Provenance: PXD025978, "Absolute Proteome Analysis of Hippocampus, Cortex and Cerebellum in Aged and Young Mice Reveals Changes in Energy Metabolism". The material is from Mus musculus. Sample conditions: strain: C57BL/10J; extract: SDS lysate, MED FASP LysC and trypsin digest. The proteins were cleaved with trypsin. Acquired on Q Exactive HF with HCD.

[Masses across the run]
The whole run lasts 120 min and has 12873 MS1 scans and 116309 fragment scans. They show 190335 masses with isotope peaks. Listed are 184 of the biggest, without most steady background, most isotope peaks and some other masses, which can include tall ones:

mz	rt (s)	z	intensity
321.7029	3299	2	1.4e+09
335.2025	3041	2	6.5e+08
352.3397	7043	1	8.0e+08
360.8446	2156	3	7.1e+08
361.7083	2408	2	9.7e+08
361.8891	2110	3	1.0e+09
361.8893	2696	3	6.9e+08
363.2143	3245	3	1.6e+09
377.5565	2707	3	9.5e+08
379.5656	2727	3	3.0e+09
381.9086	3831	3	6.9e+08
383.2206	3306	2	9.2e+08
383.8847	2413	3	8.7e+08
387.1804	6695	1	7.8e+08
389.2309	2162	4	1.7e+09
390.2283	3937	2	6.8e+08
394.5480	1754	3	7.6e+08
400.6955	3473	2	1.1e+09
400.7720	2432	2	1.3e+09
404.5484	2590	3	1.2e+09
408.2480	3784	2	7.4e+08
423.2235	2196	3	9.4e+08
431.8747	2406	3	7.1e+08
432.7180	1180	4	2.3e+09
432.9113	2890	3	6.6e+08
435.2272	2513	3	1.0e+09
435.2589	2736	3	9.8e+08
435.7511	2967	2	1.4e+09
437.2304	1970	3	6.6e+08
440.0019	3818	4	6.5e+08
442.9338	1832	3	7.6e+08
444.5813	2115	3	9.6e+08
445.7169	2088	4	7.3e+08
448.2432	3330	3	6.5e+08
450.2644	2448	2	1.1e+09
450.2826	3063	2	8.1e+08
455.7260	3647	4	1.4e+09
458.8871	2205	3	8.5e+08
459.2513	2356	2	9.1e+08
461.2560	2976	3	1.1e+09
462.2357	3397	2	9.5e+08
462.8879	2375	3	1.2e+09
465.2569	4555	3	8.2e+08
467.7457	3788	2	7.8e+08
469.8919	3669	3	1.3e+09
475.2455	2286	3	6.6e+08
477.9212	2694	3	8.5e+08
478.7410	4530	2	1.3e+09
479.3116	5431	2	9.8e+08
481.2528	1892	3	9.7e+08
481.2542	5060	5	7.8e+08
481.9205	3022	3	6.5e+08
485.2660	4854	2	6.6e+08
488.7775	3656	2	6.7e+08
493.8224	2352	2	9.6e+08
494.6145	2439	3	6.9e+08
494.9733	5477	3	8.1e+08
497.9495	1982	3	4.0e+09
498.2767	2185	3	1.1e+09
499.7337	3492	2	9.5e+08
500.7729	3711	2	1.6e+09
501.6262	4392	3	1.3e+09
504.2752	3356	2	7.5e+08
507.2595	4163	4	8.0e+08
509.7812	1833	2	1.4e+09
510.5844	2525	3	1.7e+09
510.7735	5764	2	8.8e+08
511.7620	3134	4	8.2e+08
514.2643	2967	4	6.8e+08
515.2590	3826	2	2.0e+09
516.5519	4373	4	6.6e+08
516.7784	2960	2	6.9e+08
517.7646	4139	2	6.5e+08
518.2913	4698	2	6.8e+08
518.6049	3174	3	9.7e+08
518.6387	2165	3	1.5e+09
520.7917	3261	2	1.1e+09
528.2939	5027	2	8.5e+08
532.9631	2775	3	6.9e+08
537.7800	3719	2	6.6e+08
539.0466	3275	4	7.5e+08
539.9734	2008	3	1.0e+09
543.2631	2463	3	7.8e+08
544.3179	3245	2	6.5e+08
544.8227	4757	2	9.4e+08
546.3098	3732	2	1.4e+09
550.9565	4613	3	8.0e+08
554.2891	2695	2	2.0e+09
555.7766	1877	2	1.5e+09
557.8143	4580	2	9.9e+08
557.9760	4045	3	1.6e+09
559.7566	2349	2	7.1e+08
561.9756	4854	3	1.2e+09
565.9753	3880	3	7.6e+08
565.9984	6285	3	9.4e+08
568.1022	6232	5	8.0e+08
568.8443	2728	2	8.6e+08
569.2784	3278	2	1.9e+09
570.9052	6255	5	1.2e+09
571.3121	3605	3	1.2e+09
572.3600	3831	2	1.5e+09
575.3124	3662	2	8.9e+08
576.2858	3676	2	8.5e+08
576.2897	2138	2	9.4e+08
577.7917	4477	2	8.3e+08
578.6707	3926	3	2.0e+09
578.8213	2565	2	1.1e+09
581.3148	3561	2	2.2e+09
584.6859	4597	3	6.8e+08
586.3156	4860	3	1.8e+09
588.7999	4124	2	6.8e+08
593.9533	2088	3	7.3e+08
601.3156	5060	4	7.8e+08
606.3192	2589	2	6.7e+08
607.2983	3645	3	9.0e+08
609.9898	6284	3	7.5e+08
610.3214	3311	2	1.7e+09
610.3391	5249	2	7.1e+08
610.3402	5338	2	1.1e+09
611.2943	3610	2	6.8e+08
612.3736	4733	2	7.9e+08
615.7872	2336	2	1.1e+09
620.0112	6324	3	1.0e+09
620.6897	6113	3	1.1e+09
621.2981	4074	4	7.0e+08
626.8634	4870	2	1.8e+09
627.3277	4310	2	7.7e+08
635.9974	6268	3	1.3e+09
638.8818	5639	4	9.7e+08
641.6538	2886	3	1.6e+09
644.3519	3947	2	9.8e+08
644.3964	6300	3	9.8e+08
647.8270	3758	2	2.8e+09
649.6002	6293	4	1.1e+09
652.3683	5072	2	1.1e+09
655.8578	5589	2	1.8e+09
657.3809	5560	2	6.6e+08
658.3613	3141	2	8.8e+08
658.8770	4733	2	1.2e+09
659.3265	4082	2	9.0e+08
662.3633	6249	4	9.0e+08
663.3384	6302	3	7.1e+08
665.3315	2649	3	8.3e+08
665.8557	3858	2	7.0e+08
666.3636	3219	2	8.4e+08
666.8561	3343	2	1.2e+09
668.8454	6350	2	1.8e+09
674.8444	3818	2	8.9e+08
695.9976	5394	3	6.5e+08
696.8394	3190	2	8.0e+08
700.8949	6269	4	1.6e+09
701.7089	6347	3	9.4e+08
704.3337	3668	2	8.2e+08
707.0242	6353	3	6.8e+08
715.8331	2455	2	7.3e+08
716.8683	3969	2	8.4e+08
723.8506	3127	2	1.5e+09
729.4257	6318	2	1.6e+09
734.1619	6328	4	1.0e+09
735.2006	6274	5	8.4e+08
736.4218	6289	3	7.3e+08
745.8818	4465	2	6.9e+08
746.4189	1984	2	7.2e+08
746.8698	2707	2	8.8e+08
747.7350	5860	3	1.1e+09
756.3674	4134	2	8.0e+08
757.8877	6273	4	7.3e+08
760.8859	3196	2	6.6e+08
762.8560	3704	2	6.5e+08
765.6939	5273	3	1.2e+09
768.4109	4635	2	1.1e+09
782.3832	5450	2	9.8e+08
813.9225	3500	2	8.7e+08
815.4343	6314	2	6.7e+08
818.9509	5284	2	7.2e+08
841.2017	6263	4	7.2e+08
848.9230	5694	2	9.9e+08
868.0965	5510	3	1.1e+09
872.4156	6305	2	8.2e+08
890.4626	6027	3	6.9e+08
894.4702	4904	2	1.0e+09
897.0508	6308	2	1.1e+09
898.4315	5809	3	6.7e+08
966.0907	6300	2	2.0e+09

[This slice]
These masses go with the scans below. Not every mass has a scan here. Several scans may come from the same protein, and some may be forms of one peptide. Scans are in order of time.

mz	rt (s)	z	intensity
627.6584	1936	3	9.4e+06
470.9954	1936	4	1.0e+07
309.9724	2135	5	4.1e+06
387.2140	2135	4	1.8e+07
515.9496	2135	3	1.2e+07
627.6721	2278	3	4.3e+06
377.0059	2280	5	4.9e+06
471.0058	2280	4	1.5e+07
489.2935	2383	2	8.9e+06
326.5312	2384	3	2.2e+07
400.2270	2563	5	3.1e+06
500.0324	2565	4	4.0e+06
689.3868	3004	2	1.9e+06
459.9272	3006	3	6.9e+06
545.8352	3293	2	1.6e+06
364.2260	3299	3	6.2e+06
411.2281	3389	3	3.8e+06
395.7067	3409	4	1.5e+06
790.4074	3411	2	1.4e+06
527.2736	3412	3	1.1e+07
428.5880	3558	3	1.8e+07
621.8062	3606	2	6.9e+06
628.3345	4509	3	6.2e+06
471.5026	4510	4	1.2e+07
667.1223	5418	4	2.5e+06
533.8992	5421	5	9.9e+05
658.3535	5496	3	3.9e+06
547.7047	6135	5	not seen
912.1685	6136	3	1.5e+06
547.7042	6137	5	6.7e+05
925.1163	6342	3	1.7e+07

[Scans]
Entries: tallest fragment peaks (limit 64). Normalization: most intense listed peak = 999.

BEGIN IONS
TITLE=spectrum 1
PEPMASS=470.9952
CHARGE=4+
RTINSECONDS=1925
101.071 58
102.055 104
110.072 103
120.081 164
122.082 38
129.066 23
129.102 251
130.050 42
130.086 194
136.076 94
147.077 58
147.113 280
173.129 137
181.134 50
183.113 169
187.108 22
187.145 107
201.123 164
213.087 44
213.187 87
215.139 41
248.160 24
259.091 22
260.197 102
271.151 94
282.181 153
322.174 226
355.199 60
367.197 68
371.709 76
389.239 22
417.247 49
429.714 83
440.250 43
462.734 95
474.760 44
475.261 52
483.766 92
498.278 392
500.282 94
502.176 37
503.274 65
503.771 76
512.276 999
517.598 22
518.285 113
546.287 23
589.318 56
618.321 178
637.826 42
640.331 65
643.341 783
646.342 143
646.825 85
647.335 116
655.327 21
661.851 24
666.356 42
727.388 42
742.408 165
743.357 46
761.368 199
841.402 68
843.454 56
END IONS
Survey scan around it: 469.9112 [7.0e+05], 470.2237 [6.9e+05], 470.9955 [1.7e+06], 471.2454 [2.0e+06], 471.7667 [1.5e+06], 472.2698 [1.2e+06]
Peak identities:
ion	m/z
y1 +K	147.113
y2 +I	260.197
y3 +E	389.239
y4 +E	518.285
y5 +A	589.318
y6 +G	646.342
y7 +D	761.368
y8++ +P	429.714
b2 +RN	271.151
b6++	355.199
b8++ +LG	440.250
b9++ +S	483.766
b10++ +G	512.276
b12++ +PD	618.321
b13++ +G	646.825
y1-H2O	129.102
y1-NH3	130.086
y7-H2O	743.357
y8-NH3	841.402
b9-H2O++	474.760
b10-H2O++	503.274
b13-H2O++	637.826
int. GA-CO	101.071
int. GA	129.066
int. PD	213.087
int. EE	259.091
immonium E	102.055
b9-H2O++ iso1	475.261
Candidates:
  RNPANRLGSGPDGAEEIK (almost certain)
Protein: Ribosomal protein S6 kinase alpha-1 (Rps6ka1, P18653)

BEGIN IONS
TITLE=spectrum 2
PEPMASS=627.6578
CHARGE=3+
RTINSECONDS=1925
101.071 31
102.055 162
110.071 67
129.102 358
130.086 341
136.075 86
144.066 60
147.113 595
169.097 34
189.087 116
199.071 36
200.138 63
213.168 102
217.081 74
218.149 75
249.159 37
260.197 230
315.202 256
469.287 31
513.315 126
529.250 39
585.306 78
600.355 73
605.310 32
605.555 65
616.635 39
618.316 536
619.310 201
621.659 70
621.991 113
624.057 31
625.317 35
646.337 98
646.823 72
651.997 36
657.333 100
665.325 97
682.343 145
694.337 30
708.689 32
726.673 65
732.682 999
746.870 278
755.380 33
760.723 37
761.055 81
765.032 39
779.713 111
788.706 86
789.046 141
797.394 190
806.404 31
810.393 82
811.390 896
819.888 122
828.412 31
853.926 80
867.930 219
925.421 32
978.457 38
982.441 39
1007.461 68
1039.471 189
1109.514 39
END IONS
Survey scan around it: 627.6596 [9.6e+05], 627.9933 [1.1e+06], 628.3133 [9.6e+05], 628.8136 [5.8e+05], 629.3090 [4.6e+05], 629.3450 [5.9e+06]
Same neutral mass as scan 1, at another charge and at about the same time. Recurring here: that scan's b12++, b13++, y1, y2 and y6.
Peak identities:
ion	m/z
y1 +K	147.113
y2 +I	260.197
y6	646.337
b12++	618.316
b13++ +G	646.823
b14++ +A	682.343
b15++ +E	746.870
b16++ +E	811.390
b17++ +I	867.930
y1-H2O	129.102
y1-NH3	130.086
y16-NH3++	797.394
y17-H2O++	853.926
prec-H2O+++	621.659
prec-NH3+++	621.991
int. PA	169.097
immonium E	102.055
Candidates:
  RNPANRLGSGPDGAEEIK (highly likely)
Protein: Ribosomal protein S6 kinase alpha-1 (Rps6ka1, P18653)

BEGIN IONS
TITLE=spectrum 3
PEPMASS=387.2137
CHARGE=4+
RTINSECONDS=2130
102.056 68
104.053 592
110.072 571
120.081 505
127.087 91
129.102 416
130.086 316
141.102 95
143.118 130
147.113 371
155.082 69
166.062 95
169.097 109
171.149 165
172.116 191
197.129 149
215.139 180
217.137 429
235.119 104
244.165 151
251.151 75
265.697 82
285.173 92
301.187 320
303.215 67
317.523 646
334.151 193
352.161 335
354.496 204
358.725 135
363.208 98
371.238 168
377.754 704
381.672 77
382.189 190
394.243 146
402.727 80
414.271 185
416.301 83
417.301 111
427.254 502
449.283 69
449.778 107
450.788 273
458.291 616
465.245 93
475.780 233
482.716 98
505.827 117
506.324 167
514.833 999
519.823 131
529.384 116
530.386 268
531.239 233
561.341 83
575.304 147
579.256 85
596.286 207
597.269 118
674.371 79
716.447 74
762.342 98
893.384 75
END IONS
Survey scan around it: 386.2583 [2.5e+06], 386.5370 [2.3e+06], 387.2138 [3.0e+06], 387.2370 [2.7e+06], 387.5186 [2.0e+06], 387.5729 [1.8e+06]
Peak identities:
ion	m/z
y1 +K	147.113
y6	716.447
y6++	358.725
y7++ +H	427.254
y7+++	285.173
y8++ +P	475.780
y8+++	317.523
b3 +MLH	382.189
b5 +VD	596.286
y1-H2O	129.102
y1-NH3	130.086
y3-H2O	301.187
y4-H2O	414.271
a2	217.137
int. HVD	352.161
int. RLT	371.238
int. LHVD	465.245
immonium M	104.053
immonium H	110.072
Candidates:
  MLHVDPHQRLTAK (highly likely)
Protein: Ribosomal protein S6 kinase alpha-1 (Rps6ka1, P18653)

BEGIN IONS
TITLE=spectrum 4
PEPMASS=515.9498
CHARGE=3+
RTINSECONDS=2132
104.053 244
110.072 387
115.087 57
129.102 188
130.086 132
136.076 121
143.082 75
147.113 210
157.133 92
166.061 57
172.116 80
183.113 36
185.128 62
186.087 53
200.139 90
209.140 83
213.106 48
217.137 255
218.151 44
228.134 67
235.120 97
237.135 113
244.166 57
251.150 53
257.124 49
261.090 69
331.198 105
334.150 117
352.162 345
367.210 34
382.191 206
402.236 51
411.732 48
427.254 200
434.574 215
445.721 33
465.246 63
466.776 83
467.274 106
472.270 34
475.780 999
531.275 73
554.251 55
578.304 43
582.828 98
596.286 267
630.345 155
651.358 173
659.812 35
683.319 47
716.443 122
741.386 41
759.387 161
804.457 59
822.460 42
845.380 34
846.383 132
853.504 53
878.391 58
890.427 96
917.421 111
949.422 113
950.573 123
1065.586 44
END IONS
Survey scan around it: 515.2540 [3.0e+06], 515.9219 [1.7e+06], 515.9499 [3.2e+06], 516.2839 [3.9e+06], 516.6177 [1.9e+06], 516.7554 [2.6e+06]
The same neutral mass as scan 3, in a different charge state and at about the same time. The peaks in common include that scan's b3, b5, y1, y6, y7++ and y8++.
Peak identities:
ion	m/z
y1 +K	147.113
y2 +A	218.151
y6	716.443
y7 +H	853.504
y7++	427.254
y8++ +P	475.780
y9 +D	1065.586
y10++ +V	582.828
y11++ +H	651.358
y11+++	434.574
y12+++ +L	472.270
b3 +MLH	382.191
b5 +VD	596.286
y1-H2O	129.102
y1-NH3	130.086
y2-H2O	200.139
y8-H2O++	466.776
a2	217.137
int. HV-CO	209.140
int. PH	235.120
int. HV	237.135
int. LH	251.150
int. HVD	352.162
int. LHVD	465.246
immonium M	104.053
immonium H	110.072
Candidates:
  MLHVDPHQRLTAK (almost certain)
Protein: Ribosomal protein S6 kinase alpha-1 (Rps6ka1, P18653)
Apparently also in the isolation window: AAMEVEAPSK, 2+, precursor 516.76. Ions: b2 143.082, y3 331.198, y4 402.236, y5 531.275, y6 630.345, y7 759.387, y8 890.427

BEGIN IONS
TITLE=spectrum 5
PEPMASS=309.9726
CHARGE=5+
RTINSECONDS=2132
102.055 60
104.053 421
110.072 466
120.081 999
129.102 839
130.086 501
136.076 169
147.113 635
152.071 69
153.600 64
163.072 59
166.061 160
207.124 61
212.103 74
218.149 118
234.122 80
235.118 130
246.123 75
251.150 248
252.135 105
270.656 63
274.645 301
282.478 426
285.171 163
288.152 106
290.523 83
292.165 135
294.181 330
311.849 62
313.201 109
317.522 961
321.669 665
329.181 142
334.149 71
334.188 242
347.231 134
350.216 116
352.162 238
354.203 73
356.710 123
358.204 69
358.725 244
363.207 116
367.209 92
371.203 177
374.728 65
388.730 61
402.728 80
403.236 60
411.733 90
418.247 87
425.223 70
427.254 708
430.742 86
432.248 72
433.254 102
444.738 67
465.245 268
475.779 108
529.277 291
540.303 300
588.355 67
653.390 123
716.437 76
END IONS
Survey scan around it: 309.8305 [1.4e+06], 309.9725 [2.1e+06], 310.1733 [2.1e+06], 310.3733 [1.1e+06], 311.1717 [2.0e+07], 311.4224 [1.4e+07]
The same neutral mass as scan 3, in a different charge state and at about the same time. Recurring here: scan 3's y1, y6, y6++, y7++, y7+++, y8++ and y8+++.
Peak identities:
ion	m/z
y1 +K	147.113
y2 +A	218.149
y6	716.437
y6++	358.725
y7++ +H	427.254
y7+++	285.171
y8++ +P	475.779
y8+++	317.522
y1-H2O	129.102
y1-NH3	130.086
y7-H2O++	418.247
int. LHV	350.216
int. HVD	352.162
int. LHVD	465.245
immonium M	104.053
immonium H	110.072
Candidates:
  MLHVDPHQRLTAK (highly likely)
Protein: Ribosomal protein S6 kinase alpha-1 (Rps6ka1, P18653)

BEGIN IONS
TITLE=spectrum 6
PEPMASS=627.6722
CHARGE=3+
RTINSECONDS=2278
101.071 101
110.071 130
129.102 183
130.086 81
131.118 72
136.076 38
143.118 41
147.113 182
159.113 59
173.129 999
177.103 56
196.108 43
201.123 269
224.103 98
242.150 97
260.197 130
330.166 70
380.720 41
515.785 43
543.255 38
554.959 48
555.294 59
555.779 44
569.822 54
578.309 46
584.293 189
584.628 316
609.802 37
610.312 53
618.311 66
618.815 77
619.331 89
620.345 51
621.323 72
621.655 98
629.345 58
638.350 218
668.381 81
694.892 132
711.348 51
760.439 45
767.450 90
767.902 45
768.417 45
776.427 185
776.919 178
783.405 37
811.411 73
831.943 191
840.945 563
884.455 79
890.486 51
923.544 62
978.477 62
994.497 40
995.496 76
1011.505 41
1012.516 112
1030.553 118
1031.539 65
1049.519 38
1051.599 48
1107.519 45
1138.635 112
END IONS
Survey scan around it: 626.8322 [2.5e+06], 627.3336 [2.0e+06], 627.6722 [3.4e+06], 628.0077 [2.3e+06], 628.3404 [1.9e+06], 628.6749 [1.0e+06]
Peak identities:
ion	m/z
y1 +K	147.113
y2 +L	260.197
y5 +HRD	668.381
y6 +V	767.450
y8 +GV	923.544
y9 +Q	1051.599
y10 +S	1138.635
y10++	569.822
y11++ +H	638.350
y12++ +L	694.892
y13++ +Y	776.427
y14++ +E	840.945
y15++ +V	890.486
b2 +TV	201.123
b3 +E	330.166
b14++	811.411
y1-H2O	129.102
y1-NH3	130.086
y11-H2O++	629.345
y14-H2O++	831.943
a2	173.129
int. EYLH	543.255
immonium Q	101.071
immonium H	110.071
immonium Y	136.076
Candidates:
  TVEYLHSQGVVHRDLK (almost certain)
Protein: Ribosomal protein S6 kinase alpha-1 (Rps6ka1, P18653)

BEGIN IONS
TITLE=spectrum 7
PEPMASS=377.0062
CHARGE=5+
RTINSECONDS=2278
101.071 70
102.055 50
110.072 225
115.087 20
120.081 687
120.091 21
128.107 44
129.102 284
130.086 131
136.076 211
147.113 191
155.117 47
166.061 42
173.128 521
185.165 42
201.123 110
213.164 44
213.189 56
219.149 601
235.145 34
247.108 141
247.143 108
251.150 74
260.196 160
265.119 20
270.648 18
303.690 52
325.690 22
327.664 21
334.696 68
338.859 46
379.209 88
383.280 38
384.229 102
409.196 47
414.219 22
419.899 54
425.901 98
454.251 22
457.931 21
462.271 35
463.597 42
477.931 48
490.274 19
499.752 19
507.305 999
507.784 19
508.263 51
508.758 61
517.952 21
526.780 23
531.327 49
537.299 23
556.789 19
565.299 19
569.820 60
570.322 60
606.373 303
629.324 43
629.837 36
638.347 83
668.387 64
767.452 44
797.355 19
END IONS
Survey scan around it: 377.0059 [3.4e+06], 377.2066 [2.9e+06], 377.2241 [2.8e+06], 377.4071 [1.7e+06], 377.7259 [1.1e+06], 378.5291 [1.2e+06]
The same neutral mass as scan 6, in a different charge state and at about the same time. Recurring here: scan 6's b2, y1, y2, y5, y6, y10++ and y11++.
Peak identities:
ion	m/z
y1 +K	147.113
y2 +L	260.196
y4 +RD	531.327
y5 +H	668.387
y5++	334.696
y6 +V	767.452
y6++	384.229
y8++ +GV	462.271
y10++ +SQ	569.820
y11++ +H	638.347
y11+++	425.901
y12+++ +L	463.597
y13+++ +Y	517.952
b2 +TV	201.123
y1-H2O	129.102
y1-NH3	130.086
y5-H2O++	325.690
y11-NH3++	629.837
a2	173.128
int. HRD	409.196
int. VHRD	508.263
immonium Q	101.071
immonium E	102.055
immonium H	110.072
immonium Y	136.076
y10++ iso1	570.322
Candidates:
  TVEYLHSQGVVHRDLK (almost certain)
Protein: Ribosomal protein S6 kinase alpha-1 (Rps6ka1, P18653)

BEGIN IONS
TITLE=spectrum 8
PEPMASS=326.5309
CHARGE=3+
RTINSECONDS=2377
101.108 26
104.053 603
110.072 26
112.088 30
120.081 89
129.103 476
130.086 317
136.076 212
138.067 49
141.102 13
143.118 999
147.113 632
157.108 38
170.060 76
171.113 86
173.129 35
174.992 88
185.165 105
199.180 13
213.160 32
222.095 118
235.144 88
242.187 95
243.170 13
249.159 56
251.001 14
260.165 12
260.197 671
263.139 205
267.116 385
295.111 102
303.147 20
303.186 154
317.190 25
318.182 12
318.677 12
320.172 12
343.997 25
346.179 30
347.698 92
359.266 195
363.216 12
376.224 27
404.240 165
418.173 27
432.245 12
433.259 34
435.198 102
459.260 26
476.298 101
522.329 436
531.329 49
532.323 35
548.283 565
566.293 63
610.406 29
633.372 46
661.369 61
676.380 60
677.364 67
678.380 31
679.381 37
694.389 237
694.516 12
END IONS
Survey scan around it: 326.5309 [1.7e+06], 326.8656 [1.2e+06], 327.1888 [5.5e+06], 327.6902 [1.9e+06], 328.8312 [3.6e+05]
Peak identities:
ion	m/z
y1 +K	147.113
y2 +L	260.197
y4 +RD	531.329
y5 +Y	694.389
y5++	347.698
y6++ +I	404.240
b2 +GI	171.113
y1-H2O	129.103
y1-NH3	130.086
y2-H2O	242.187
y2-NH3	243.170
y5-H2O	676.380
y5-NH3	677.364
a2	143.118
int. YR	320.172
int. IYR	433.259
int. YRD	435.198
int. IYRD	548.283
immonium K	101.108
immonium R-NH3	112.088
immonium Y	136.076
Candidates:
  GIIYRDLK (about even)
  GIIYRDIK (about even)
Leucine and isoleucine cannot be told apart here.
Protein: Ribosomal protein S6 kinase alpha-1 (Rps6ka1, P18653) (or a close relative)

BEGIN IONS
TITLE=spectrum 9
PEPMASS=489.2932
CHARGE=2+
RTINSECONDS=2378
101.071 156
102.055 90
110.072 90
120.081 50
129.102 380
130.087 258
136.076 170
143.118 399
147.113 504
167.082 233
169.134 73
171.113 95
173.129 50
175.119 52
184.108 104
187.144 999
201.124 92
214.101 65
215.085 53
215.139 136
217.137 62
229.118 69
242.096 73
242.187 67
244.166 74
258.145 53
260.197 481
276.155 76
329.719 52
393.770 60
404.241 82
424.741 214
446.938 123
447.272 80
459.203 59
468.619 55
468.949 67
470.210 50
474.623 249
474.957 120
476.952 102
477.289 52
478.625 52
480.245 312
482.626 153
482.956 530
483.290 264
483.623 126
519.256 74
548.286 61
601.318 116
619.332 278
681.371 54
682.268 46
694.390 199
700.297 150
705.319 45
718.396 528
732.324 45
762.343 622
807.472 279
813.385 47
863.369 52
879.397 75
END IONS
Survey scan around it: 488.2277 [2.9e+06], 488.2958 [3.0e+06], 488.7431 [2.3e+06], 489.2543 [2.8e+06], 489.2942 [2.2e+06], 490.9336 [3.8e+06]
Peak identities:
ion	m/z
y1 +K	147.113
y2 +L	260.197
y5 +YRD	694.390
y6 +I	807.472
y6++	404.241
b2 +GI	171.113
b6	718.396
y1-H2O	129.102
y1-NH3	130.087
y2-H2O	242.187
a2	143.118
int. IYRD	548.286
immonium Y	136.076
Candidates:
  GIIYRDLK (about even)
  GIIYRDIK (about even)
Leucine and isoleucine cannot be told apart here.
Protein: Ribosomal protein S6 kinase alpha-1 (Rps6ka1, P18653) (or a close relative)

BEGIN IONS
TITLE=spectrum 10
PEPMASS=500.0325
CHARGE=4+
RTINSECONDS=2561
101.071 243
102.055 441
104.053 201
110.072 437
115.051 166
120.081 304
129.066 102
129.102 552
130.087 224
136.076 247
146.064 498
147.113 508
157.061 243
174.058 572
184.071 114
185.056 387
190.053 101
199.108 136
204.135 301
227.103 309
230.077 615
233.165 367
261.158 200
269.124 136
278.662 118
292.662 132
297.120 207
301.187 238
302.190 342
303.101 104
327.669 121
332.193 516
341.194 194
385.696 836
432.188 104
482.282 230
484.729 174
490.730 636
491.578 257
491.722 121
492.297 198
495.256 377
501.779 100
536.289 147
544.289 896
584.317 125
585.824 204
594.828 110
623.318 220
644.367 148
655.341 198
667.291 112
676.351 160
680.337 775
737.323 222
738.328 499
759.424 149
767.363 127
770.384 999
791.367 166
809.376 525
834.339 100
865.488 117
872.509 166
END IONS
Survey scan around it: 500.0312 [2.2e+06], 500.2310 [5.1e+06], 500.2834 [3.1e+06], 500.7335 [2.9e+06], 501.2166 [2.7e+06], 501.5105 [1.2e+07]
Peak identities:
ion	m/z
y1 +K	147.113
y2 +G	204.135
y3 +H	341.194
b5	584.317
b5++	292.662
b8 +APL	865.488
b9++ +H	501.779
b11++ +SV	594.828
b12++ +V	644.367
y1-H2O	129.102
y1-NH3	130.087
b10-H2O++	536.289
b11-H2O++	585.824
immonium Q	101.071
immonium H	110.072
Candidates:
  PRTTQAPLHSVVQQLHGK (almost certain)
Protein: Ribosomal protein S6 kinase alpha-1 (Rps6ka1, P18653)

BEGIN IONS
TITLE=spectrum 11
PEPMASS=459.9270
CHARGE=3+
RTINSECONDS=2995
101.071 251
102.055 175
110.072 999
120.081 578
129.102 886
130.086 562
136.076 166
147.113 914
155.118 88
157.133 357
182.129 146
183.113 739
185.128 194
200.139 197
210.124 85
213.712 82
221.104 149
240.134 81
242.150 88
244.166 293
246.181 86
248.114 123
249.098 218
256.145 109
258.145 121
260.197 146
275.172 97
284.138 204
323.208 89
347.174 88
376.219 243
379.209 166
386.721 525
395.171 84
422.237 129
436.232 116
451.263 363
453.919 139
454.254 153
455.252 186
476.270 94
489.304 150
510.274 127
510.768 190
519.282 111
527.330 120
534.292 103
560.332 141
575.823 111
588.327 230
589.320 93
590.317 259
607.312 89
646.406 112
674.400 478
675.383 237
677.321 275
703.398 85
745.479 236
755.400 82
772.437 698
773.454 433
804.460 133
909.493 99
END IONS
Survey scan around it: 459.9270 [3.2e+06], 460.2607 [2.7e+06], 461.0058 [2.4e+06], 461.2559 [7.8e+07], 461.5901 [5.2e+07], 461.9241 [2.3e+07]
Peak identities:
ion	m/z
y1 +K	147.113
y2 +Q	275.172
y3 +T	376.219
y4 +I	489.304
y5 +W	675.383
y6 +P	772.437
y6++	386.721
y7 +H	909.493
y7++	455.252
y8++ +Q	519.282
y9++ +L	575.823
y1-H2O	129.102
y1-NH3	130.086
y2-NH3	258.145
y8-H2O++	510.274
y8-NH3++	510.768
b2-H2O	210.124
b3-H2O	323.208
b4-H2O	451.263
b5-H2O	588.327
b7-H2O++	436.232
a1	101.071
a2	200.139
prec-H2O+++	453.919
prec-NH3+++	454.254
int. LQ	242.150
int. PW-CO	256.145
int. PW	284.138
int. LQH	379.209
immonium H	110.072
Candidates:
  QVLQHPWITQK (almost certain)
Protein: Ribosomal protein S6 kinase alpha-1 (Rps6ka1, P18653)

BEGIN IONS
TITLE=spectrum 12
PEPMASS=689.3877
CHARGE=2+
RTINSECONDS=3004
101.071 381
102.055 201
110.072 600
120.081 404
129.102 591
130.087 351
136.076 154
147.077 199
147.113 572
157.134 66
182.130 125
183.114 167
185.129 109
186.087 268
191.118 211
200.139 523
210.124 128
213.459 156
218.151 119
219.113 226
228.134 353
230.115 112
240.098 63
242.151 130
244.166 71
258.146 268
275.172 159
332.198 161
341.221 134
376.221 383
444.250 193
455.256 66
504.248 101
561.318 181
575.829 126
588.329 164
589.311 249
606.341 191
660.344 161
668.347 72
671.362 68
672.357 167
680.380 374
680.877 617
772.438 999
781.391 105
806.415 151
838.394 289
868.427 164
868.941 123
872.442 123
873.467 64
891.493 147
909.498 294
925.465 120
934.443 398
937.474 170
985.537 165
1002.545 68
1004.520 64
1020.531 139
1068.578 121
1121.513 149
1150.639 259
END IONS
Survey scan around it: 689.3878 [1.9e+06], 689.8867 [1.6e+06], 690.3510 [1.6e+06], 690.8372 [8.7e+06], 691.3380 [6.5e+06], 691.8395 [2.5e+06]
Same neutral mass as scan 11, at another charge and at about the same time. Recurring here: scan 11's y1, y2, y3, y6, y7, y7++ and y9++.
Peak identities:
ion	m/z
y1 +K	147.113
y2 +Q	275.172
y3 +T	376.221
y6 +PWI	772.438
y7 +H	909.498
y7++	455.256
y9 +LQ	1150.639
y9++	575.829
b2 +QV	228.134
b3 +L	341.221
b5 +QH	606.341
b8 +PWI	1002.545
y1-H2O	129.102
y1-NH3	130.087
y2-NH3	258.146
y7-H2O	891.493
y8-NH3	1020.531
b2-H2O	210.124
b5-H2O	588.329
b5-NH3	589.311
b7-NH3	872.442
b8-NH3	985.537
a1	101.071
a2	200.139
prec-H2O++	680.380
prec-NH3++	680.877
int. TQ	230.115
int. LQ	242.151
immonium H	110.072
Candidates:
  QVLQHPWITQK (almost certain)
Protein: Ribosomal protein S6 kinase alpha-1 (Rps6ka1, P18653)

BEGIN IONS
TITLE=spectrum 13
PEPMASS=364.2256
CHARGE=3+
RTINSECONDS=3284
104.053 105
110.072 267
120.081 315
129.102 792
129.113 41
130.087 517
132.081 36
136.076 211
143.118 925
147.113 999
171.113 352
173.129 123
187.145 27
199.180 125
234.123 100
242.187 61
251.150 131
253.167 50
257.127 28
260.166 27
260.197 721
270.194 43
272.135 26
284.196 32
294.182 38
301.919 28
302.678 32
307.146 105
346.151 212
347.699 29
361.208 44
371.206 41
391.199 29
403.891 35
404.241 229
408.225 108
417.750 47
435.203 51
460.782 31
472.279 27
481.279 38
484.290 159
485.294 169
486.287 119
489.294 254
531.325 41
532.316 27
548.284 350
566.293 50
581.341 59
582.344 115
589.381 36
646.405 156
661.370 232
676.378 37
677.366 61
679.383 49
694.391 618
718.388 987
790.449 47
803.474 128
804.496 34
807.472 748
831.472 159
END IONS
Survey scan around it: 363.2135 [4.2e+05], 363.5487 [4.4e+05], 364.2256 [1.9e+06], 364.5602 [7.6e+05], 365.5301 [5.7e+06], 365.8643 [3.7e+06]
Peak identities:
ion	m/z
y1 +K	147.113
y2 +L	260.197
y4 +RD	531.325
y5 +Y	694.391
y5++	347.699
y6 +I	807.472
y6++	404.241
y7++ +I	460.782
y8++ +G	489.294
b2 +LG	171.113
b3 +I	284.196
b7	831.472
y1-H2O	129.102
y1-NH3	130.087
y2-H2O	242.187
y5-H2O	676.378
y5-NH3	677.366
y6-NH3	790.449
a2	143.118
a7	803.474
int. RD	272.135
int. IYRD	548.284
immonium R	129.113
immonium Y	136.076
Candidates:
  LGIIYRDLK (about even)
  LGIIYRDIK (about even)
Leucine and isoleucine cannot be told apart here.
Protein: Ribosomal protein S6 kinase alpha-1 (Rps6ka1, P18653) (or a close relative)

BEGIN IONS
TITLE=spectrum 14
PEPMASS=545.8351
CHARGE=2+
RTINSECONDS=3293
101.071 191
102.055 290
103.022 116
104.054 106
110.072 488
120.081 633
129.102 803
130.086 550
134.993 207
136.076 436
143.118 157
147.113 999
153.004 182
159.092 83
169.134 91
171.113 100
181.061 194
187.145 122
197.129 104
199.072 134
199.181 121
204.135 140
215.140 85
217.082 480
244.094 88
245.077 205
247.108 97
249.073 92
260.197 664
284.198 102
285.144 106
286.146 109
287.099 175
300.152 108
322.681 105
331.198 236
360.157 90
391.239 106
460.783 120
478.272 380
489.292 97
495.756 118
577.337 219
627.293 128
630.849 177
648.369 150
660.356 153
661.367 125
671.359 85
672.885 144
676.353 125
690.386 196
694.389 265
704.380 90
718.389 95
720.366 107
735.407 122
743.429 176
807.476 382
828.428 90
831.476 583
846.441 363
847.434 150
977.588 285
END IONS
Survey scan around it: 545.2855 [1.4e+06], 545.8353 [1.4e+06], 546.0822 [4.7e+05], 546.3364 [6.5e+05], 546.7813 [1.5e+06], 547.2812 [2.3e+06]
Peak identities:
ion	m/z
y1 +K	147.113
y2 +L	260.197
y5 +YRD	694.389
y6 +I	807.476
y7++ +I	460.783
y8 +G	977.588
y8++	489.292
b2 +LG	171.113
b3 +I	284.198
b7	831.476
y1-H2O	129.102
y1-NH3	130.086
a2	143.118
immonium Y	136.076
Candidates:
  LGIIYRDLK (about even)
  LGIIYRDIK (about even)
Leucine and isoleucine cannot be told apart here.
Protein: Ribosomal protein S6 kinase alpha-1 (Rps6ka1, P18653) (or a close relative)

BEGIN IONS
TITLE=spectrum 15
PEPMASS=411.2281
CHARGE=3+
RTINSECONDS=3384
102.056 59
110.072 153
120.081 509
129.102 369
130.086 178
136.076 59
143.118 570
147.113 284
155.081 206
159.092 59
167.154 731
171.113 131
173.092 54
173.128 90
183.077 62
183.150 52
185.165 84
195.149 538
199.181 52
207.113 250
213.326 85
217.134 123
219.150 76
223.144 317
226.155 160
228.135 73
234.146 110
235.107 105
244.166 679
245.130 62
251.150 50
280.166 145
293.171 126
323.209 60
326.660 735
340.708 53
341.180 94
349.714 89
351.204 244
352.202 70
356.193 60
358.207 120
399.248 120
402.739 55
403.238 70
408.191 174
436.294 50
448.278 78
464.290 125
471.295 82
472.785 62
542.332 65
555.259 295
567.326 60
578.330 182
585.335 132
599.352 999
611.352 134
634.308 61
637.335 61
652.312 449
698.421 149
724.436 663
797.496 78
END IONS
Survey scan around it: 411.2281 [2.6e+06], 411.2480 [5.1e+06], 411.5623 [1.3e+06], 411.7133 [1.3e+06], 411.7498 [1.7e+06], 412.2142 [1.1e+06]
Peak identities:
ion	m/z
y1 +K	147.113
y2 +S	234.146
y4 +TI	448.278
y5 +H	585.335
y5++	293.171
y6 +L	698.421
y6++	349.714
y7 +V	797.496
y7++	399.248
y8++ +F	472.785
y1-H2O	129.102
y1-NH3	130.086
y5-H2O	567.326
y6-H2O++	340.708
b2-H2O	183.077
a1	102.056
a2	173.092
immonium H	110.072
immonium F	120.081
Candidates:
  EASFVLHTISK (almost certain)
Protein: Ribosomal protein S6 kinase alpha-1 (Rps6ka1, P18653)

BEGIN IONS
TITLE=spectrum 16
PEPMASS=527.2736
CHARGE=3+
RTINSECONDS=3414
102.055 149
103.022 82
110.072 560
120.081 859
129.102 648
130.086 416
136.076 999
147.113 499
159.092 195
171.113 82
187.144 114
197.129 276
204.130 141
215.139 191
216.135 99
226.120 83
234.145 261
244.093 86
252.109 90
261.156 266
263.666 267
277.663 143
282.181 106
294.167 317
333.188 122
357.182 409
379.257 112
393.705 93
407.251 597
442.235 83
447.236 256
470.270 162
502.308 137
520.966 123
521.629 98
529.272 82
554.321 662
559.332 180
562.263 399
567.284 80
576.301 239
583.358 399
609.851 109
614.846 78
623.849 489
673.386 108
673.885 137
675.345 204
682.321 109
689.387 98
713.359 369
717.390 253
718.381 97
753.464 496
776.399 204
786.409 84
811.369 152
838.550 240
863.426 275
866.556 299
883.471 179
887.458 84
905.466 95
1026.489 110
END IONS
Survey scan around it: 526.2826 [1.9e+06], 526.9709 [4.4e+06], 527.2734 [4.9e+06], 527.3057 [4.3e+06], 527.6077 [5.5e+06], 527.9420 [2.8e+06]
Peak identities:
ion	m/z
y1 +K	147.113
y2 +N	261.156
y3 +W	447.236
y4 +D	562.263
y5 +I	675.345
y6 +T	776.399
y7 +S	863.426
y8 +Y	1026.489
b2 +RH	294.167
b3 +I	407.251
b3++	204.130
b4 +F	554.321
b4++	277.663
b5 +Y	717.390
b7 +ST	905.466
b9++ +ID	567.284
y1-H2O	129.102
y1-NH3	130.086
b6-H2O	786.409
b6-H2O++	393.705
b7-H2O	887.458
a3	379.257
a5	689.387
int. TI-CO	187.144
int. TI-H2O	197.129
int. TI	215.139
immonium H	110.072
immonium F	120.081
immonium Y	136.076
immonium W	159.092
Candidates:
  RHIFYSTIDWNK (almost certain)
Protein: Ribosomal protein S6 kinase alpha-1 (Rps6ka1, P18653)
Apparently also in the isolation window: ERLAILGIHNEVSK, 3+, precursor 526.97. Ions: y2 234.145, b4 470.270, y5 576.301, b5 583.358, y6 713.359, b7 753.464

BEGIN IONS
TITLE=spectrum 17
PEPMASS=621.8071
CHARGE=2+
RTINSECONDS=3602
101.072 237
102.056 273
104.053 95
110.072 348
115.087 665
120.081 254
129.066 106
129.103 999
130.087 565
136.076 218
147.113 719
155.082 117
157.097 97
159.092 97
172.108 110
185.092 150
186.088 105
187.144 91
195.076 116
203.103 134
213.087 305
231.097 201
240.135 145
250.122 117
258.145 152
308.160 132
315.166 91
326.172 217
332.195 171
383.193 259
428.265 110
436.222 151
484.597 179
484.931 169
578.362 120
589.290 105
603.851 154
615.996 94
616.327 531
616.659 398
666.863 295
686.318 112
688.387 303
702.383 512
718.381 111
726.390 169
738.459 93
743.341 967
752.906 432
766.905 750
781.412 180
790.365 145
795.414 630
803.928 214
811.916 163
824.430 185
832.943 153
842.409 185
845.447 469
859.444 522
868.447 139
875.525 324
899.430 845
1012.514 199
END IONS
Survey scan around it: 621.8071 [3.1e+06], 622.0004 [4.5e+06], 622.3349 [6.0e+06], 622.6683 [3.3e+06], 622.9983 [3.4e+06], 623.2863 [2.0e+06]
Peak identities:
ion	m/z
y1 +K	147.113
y2 +C	250.122
y4 +SV	436.222
y6 +SY	686.318
y7 +G	743.341
y8 +V	842.409
y9 +G	899.430
y10 +I	1012.514
b2 +ET	231.097
y1-H2O	129.103
y1-NH3	130.087
b2-H2O	213.087
b3-H2O	326.172
b4-H2O	383.193
a1	102.056
a2	203.103
immonium Y	136.076
Candidates:
  ETIGVGSYSVCK (almost certain)
Protein: Ribosomal protein S6 kinase alpha-1 (Rps6ka1, P18653)

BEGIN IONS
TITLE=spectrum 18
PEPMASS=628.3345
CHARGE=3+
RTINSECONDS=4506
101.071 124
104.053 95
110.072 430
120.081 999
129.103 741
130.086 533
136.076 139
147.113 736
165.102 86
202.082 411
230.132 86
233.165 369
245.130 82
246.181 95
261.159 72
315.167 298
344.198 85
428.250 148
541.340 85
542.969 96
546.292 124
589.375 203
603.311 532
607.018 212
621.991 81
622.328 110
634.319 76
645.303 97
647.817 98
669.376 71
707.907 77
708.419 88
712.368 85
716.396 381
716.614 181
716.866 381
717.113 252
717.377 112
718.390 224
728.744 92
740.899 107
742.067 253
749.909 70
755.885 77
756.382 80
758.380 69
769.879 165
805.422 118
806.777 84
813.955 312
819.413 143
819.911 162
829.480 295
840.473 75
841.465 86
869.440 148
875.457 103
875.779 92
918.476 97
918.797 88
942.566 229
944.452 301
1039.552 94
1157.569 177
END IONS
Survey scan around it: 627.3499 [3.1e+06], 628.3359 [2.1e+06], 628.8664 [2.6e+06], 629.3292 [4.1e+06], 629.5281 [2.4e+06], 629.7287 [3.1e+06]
Peak identities:
ion	m/z
y1 +K	147.113
y2 +V	246.181
y5 +PFV	589.375
y7 +NH	840.473
b5	645.303
b6 +L	758.380
b8 +AD	944.452
b10 +VN	1157.569
b11++ +H	647.817
b13++ +PF	769.879
b14++ +V	819.413
y1-H2O	129.103
y1-NH3	130.086
prec-H2O+++	622.328
int. PFV	344.198
immonium M	104.053
immonium H	110.072
immonium F	120.081
b14++ iso1	819.911
Candidates:
  MERDILADVNHPFVVK (almost certain)
Protein: Ribosomal protein S6 kinase alpha-1 (Rps6ka1, P18653)
Apparently also in the isolation window: SNILLLGPTGSGK, 2+, precursor 628.87. Ions: b2 202.082, b3 315.167, b4 428.250, y6 546.292, y7 603.311, y8 716.396, y9 829.480, y10 942.566

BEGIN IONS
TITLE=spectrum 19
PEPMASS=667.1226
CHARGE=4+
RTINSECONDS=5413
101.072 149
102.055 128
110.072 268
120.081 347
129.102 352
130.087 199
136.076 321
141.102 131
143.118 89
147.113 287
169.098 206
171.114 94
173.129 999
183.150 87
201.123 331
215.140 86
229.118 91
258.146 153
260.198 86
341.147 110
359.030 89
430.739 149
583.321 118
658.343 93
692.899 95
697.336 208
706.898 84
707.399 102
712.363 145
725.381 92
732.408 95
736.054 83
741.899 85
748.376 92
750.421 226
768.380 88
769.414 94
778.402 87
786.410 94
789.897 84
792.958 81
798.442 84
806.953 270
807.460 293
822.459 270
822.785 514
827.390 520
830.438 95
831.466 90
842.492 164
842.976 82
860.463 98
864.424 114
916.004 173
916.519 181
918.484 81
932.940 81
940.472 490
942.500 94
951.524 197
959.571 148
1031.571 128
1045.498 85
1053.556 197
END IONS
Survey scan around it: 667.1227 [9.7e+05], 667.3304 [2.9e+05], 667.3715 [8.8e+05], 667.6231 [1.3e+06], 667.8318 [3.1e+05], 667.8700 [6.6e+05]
Peak identities:
ion	m/z
y1 +K	147.113
y2 +I	260.198
y5 +EGH	583.321
y6 +E	712.363
y7 +D	827.390
y8 +L	940.472
y9 +L	1053.556
y21+++	822.459
b2 +SL	201.123
b3 +G	258.146
b13++	750.421
b14++ +I	806.953
y1-H2O	129.102
y1-NH3	130.087
b13-NH3++	741.899
b14-NH3++	798.442
a2	173.129
int. LG-CO	143.118
int. LG	171.114
int. DL	229.118
int. PEN	341.147
immonium E	102.055
immonium H	110.072
immonium Y	136.076
b14++ iso1	807.460
Candidates:
  SLGIIYRDLKPENILLDEEGHIK (almost certain)
Protein: Ribosomal protein S6 kinase alpha-1 (Rps6ka1, P18653) (or a close relative)

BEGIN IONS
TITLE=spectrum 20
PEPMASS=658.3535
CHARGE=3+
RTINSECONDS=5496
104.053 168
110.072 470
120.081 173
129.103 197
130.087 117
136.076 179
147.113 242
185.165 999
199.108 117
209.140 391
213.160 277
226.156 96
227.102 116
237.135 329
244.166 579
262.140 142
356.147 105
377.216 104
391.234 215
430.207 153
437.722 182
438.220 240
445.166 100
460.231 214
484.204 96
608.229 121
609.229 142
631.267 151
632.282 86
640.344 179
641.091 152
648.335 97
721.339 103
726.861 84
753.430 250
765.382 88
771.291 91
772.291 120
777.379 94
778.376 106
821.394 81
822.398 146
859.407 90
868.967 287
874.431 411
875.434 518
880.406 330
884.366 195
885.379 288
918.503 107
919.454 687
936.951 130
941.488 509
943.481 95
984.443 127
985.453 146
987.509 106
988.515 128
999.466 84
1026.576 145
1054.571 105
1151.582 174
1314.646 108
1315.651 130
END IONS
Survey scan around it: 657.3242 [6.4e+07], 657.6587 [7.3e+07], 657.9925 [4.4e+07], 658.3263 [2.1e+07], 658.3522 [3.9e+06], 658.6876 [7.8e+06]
Peak identities:
ion	m/z
y1 +K	147.113
y2 +D	262.140
y15++	868.967
y16++ +V	918.503
b2 +HV	237.135
y1-H2O	129.103
y1-NH3	130.087
a2	209.140
immonium M	104.053
immonium H	110.072
immonium Y	136.076
Candidates:
  HVYLVTELMRGGELLDK (highly likely)
Protein: Ribosomal protein S6 kinase alpha-1 (Rps6ka1, P18653)
Apparently also in the isolation window: VLGFCHYYLPEEQFPK, 3+, precursor 657.32. Ions: b2 213.160, y2 244.166, y3 391.234, y5 648.335, y6 777.379, y7 874.431, y8 987.509

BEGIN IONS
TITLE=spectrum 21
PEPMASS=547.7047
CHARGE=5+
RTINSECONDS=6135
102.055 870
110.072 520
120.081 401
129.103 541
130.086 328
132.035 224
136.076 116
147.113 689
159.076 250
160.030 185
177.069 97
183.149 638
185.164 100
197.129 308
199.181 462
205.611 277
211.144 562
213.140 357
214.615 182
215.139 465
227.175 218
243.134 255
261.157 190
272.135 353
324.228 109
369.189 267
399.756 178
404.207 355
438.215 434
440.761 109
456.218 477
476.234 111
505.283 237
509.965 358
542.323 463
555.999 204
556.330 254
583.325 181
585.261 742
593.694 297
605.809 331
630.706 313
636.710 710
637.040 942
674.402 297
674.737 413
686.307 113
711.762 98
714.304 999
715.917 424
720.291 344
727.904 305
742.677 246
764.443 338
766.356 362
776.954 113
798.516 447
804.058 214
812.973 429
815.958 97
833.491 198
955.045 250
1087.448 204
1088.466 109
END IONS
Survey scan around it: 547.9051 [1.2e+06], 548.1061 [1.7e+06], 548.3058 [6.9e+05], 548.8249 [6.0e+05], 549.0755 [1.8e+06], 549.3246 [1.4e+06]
Peak identities:
ion	m/z
y1 +K	147.113
y7	798.516
y7++	399.756
y13++	776.954
y14++ +L	833.491
y14+++	555.999
y15+++ +I	593.694
y16+++ +E	636.710
y17+++ +I	674.402
b2 +RD	272.135
b3 +P	369.189
b4 +S	456.218
b5 +E	585.261
b6 +E	714.304
y1-H2O	129.103
y1-NH3	130.086
b4-H2O	438.215
a6	686.307
immonium E	102.055
immonium H	110.072
immonium Y	136.076
y14+++ iso1	556.330
y16+++ iso1	637.040
y17+++ iso1	674.737
Candidates:
  RDPSEEIEILLRYGQHPNIITLK (almost certain)
Protein: Ribosomal protein S6 kinase alpha-1 (Rps6ka1, P18653) (or a close relative)

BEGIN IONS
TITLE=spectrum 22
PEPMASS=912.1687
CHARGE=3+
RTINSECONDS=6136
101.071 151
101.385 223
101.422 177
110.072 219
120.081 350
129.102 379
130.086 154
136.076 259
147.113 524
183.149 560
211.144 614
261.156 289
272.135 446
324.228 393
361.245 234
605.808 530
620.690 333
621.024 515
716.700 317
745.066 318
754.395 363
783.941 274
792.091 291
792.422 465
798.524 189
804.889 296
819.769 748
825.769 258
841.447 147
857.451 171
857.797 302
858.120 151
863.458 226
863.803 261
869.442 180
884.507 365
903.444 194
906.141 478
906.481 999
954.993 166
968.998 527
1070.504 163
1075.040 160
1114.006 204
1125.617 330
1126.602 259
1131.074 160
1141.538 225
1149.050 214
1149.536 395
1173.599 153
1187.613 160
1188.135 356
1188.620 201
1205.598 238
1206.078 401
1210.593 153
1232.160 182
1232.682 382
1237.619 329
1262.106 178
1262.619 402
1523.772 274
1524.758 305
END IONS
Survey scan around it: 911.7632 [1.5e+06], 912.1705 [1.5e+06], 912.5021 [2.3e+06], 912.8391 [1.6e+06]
Same neutral mass as scan 21, at another charge and at about the same time. The peaks in common include that scan's b2, y1 and y7.
Peak identities:
ion	m/z
y1 +K	147.113
y3 +TL	361.245
y7	798.524
y21++	1232.160
b2 +RD	272.135
b16++	968.998
b19++ +PNI	1131.074
b20++ +I	1187.613
y1-H2O	129.102
y1-NH3	130.086
prec-NH3+++	906.481
immonium Q	101.071
immonium H	110.072
immonium Y	136.076
Candidates:
  RDPSEEIEILLRYGQHPNIITLK (about even)
Protein: Ribosomal protein S6 kinase alpha-1 (Rps6ka1, P18653) (or a close relative), if the peptide is right

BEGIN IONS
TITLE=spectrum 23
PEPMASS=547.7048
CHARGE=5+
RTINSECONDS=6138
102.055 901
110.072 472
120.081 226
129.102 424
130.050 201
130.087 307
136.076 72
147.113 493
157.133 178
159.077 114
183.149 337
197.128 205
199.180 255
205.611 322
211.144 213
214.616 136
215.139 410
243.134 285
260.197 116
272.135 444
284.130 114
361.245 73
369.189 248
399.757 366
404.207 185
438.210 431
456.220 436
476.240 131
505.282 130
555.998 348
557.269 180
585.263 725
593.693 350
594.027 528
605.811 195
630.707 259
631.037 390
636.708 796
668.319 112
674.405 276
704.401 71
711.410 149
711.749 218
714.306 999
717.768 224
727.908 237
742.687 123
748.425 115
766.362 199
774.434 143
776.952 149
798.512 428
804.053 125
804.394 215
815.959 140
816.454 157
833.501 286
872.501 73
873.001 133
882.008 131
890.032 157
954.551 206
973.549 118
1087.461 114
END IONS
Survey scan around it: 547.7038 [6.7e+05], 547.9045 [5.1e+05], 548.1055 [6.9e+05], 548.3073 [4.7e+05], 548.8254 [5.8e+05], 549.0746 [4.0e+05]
Same precursor as scan 21 and at about the same time. Shared peaks include that scan's y7, y7++, y13++, y14++, y14+++, y15+++, y16+++ and y17+++.
Peak identities:
ion	m/z
y1 +K	147.113
y2 +L	260.197
y3 +T	361.245
y7	798.512
y7++	399.757
y13++	776.952
y14++ +L	833.501
y14+++	555.998
y15++ +I	890.032
y15+++	593.693
y16++ +E	954.551
y16+++	636.708
y17+++ +I	674.405
b2 +RD	272.135
b3 +P	369.189
b4 +S	456.220
b5 +E	585.263
b6 +E	714.306
y1-H2O	129.102
y1-NH3	130.087
y12-H2O++	711.410
b4-H2O	438.210
b5-H2O++	284.130
a5	557.269
int. IT-H2O	197.128
int. IT	215.139
int. EI	243.134
immonium E	102.055
immonium H	110.072
immonium Y	136.076
y15+++ iso1	594.027
Candidates:
  RDPSEEIEILLRYGQHPNIITLK (almost certain)
Protein: Ribosomal protein S6 kinase alpha-1 (Rps6ka1, P18653) (or a close relative)

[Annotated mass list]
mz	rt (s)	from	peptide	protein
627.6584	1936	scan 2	RNPANRLGSGPDGAEEIK	Rps6ka1
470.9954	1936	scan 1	RNPANRLGSGPDGAEEIK	Rps6ka1
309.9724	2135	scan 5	MLHVDPHQRLTAK	Rps6ka1
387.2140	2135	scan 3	MLHVDPHQRLTAK	Rps6ka1
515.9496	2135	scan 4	MLHVDPHQRLTAK	Rps6ka1
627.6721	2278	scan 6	TVEYLHSQGVVHRDLK	Rps6ka1
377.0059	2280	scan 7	TVEYLHSQGVVHRDLK	Rps6ka1
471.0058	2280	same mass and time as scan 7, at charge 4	TVEYLHSQGVVHRDLK	Rps6ka1
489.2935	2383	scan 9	GIIYRDLK (I or L uncertain)	Rps6ka1 (or a close relative)
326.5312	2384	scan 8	GIIYRDLK (I or L uncertain)	Rps6ka1 (or a close relative)
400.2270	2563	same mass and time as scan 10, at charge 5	PRTTQAPLHSVVQQLHGK	Rps6ka1
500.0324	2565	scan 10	PRTTQAPLHSVVQQLHGK	Rps6ka1
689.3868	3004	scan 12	QVLQHPWITQK	Rps6ka1
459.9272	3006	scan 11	QVLQHPWITQK	Rps6ka1
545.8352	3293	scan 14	LGIIYRDLK (I or L uncertain)	Rps6ka1 (or a close relative)
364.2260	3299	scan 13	LGIIYRDLK (I or L uncertain)	Rps6ka1 (or a close relative)
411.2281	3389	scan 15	EASFVLHTISK	Rps6ka1
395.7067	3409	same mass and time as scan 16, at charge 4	RHIFYSTIDWNK	Rps6ka1
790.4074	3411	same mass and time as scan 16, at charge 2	RHIFYSTIDWNK	Rps6ka1
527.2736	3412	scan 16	RHIFYSTIDWNK	Rps6ka1
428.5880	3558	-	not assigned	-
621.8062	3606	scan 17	ETIGVGSYSVCK	Rps6ka1
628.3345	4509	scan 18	MERDILADVNHPFVVK	Rps6ka1
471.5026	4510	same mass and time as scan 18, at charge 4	MERDILADVNHPFVVK	Rps6ka1
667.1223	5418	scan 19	SLGIIYRDLKPENILLDEEGHIK	Rps6ka1 (or a close relative)
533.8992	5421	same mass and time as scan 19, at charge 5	SLGIIYRDLKPENILLDEEGHIK	Rps6ka1 (or a close relative)
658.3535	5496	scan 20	HVYLVTELMRGGELLDK	Rps6ka1
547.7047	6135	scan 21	RDPSEEIEILLRYGQHPNIITLK	Rps6ka1 (or a close relative)
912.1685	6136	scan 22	RDPSEEIEILLRYGQHPNIITLK (uncertain)	Rps6ka1 (or a close relative), if the peptide is right
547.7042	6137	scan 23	RDPSEEIEILLRYGQHPNIITLK	Rps6ka1 (or a close relative)
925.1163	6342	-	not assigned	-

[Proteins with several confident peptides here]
- Scans 1, 2, 3, 4, 5, 6, 7, 8, 9, 10, 11, 12, 13, 14, 15, 16, 17, 18, 19, 20, 21 and 23: 14 peptides of Ribosomal protein S6 kinase alpha-1 (Rps6ka1, P18653). These scans cover residues 111-126, 180-202, 288-317, 382-399, 411-422, 443-465, 473-489, 500-526 and 644-667 of its 724 residues. 4 of the peptides could also come from a close relative. Scan 22 may belong here too.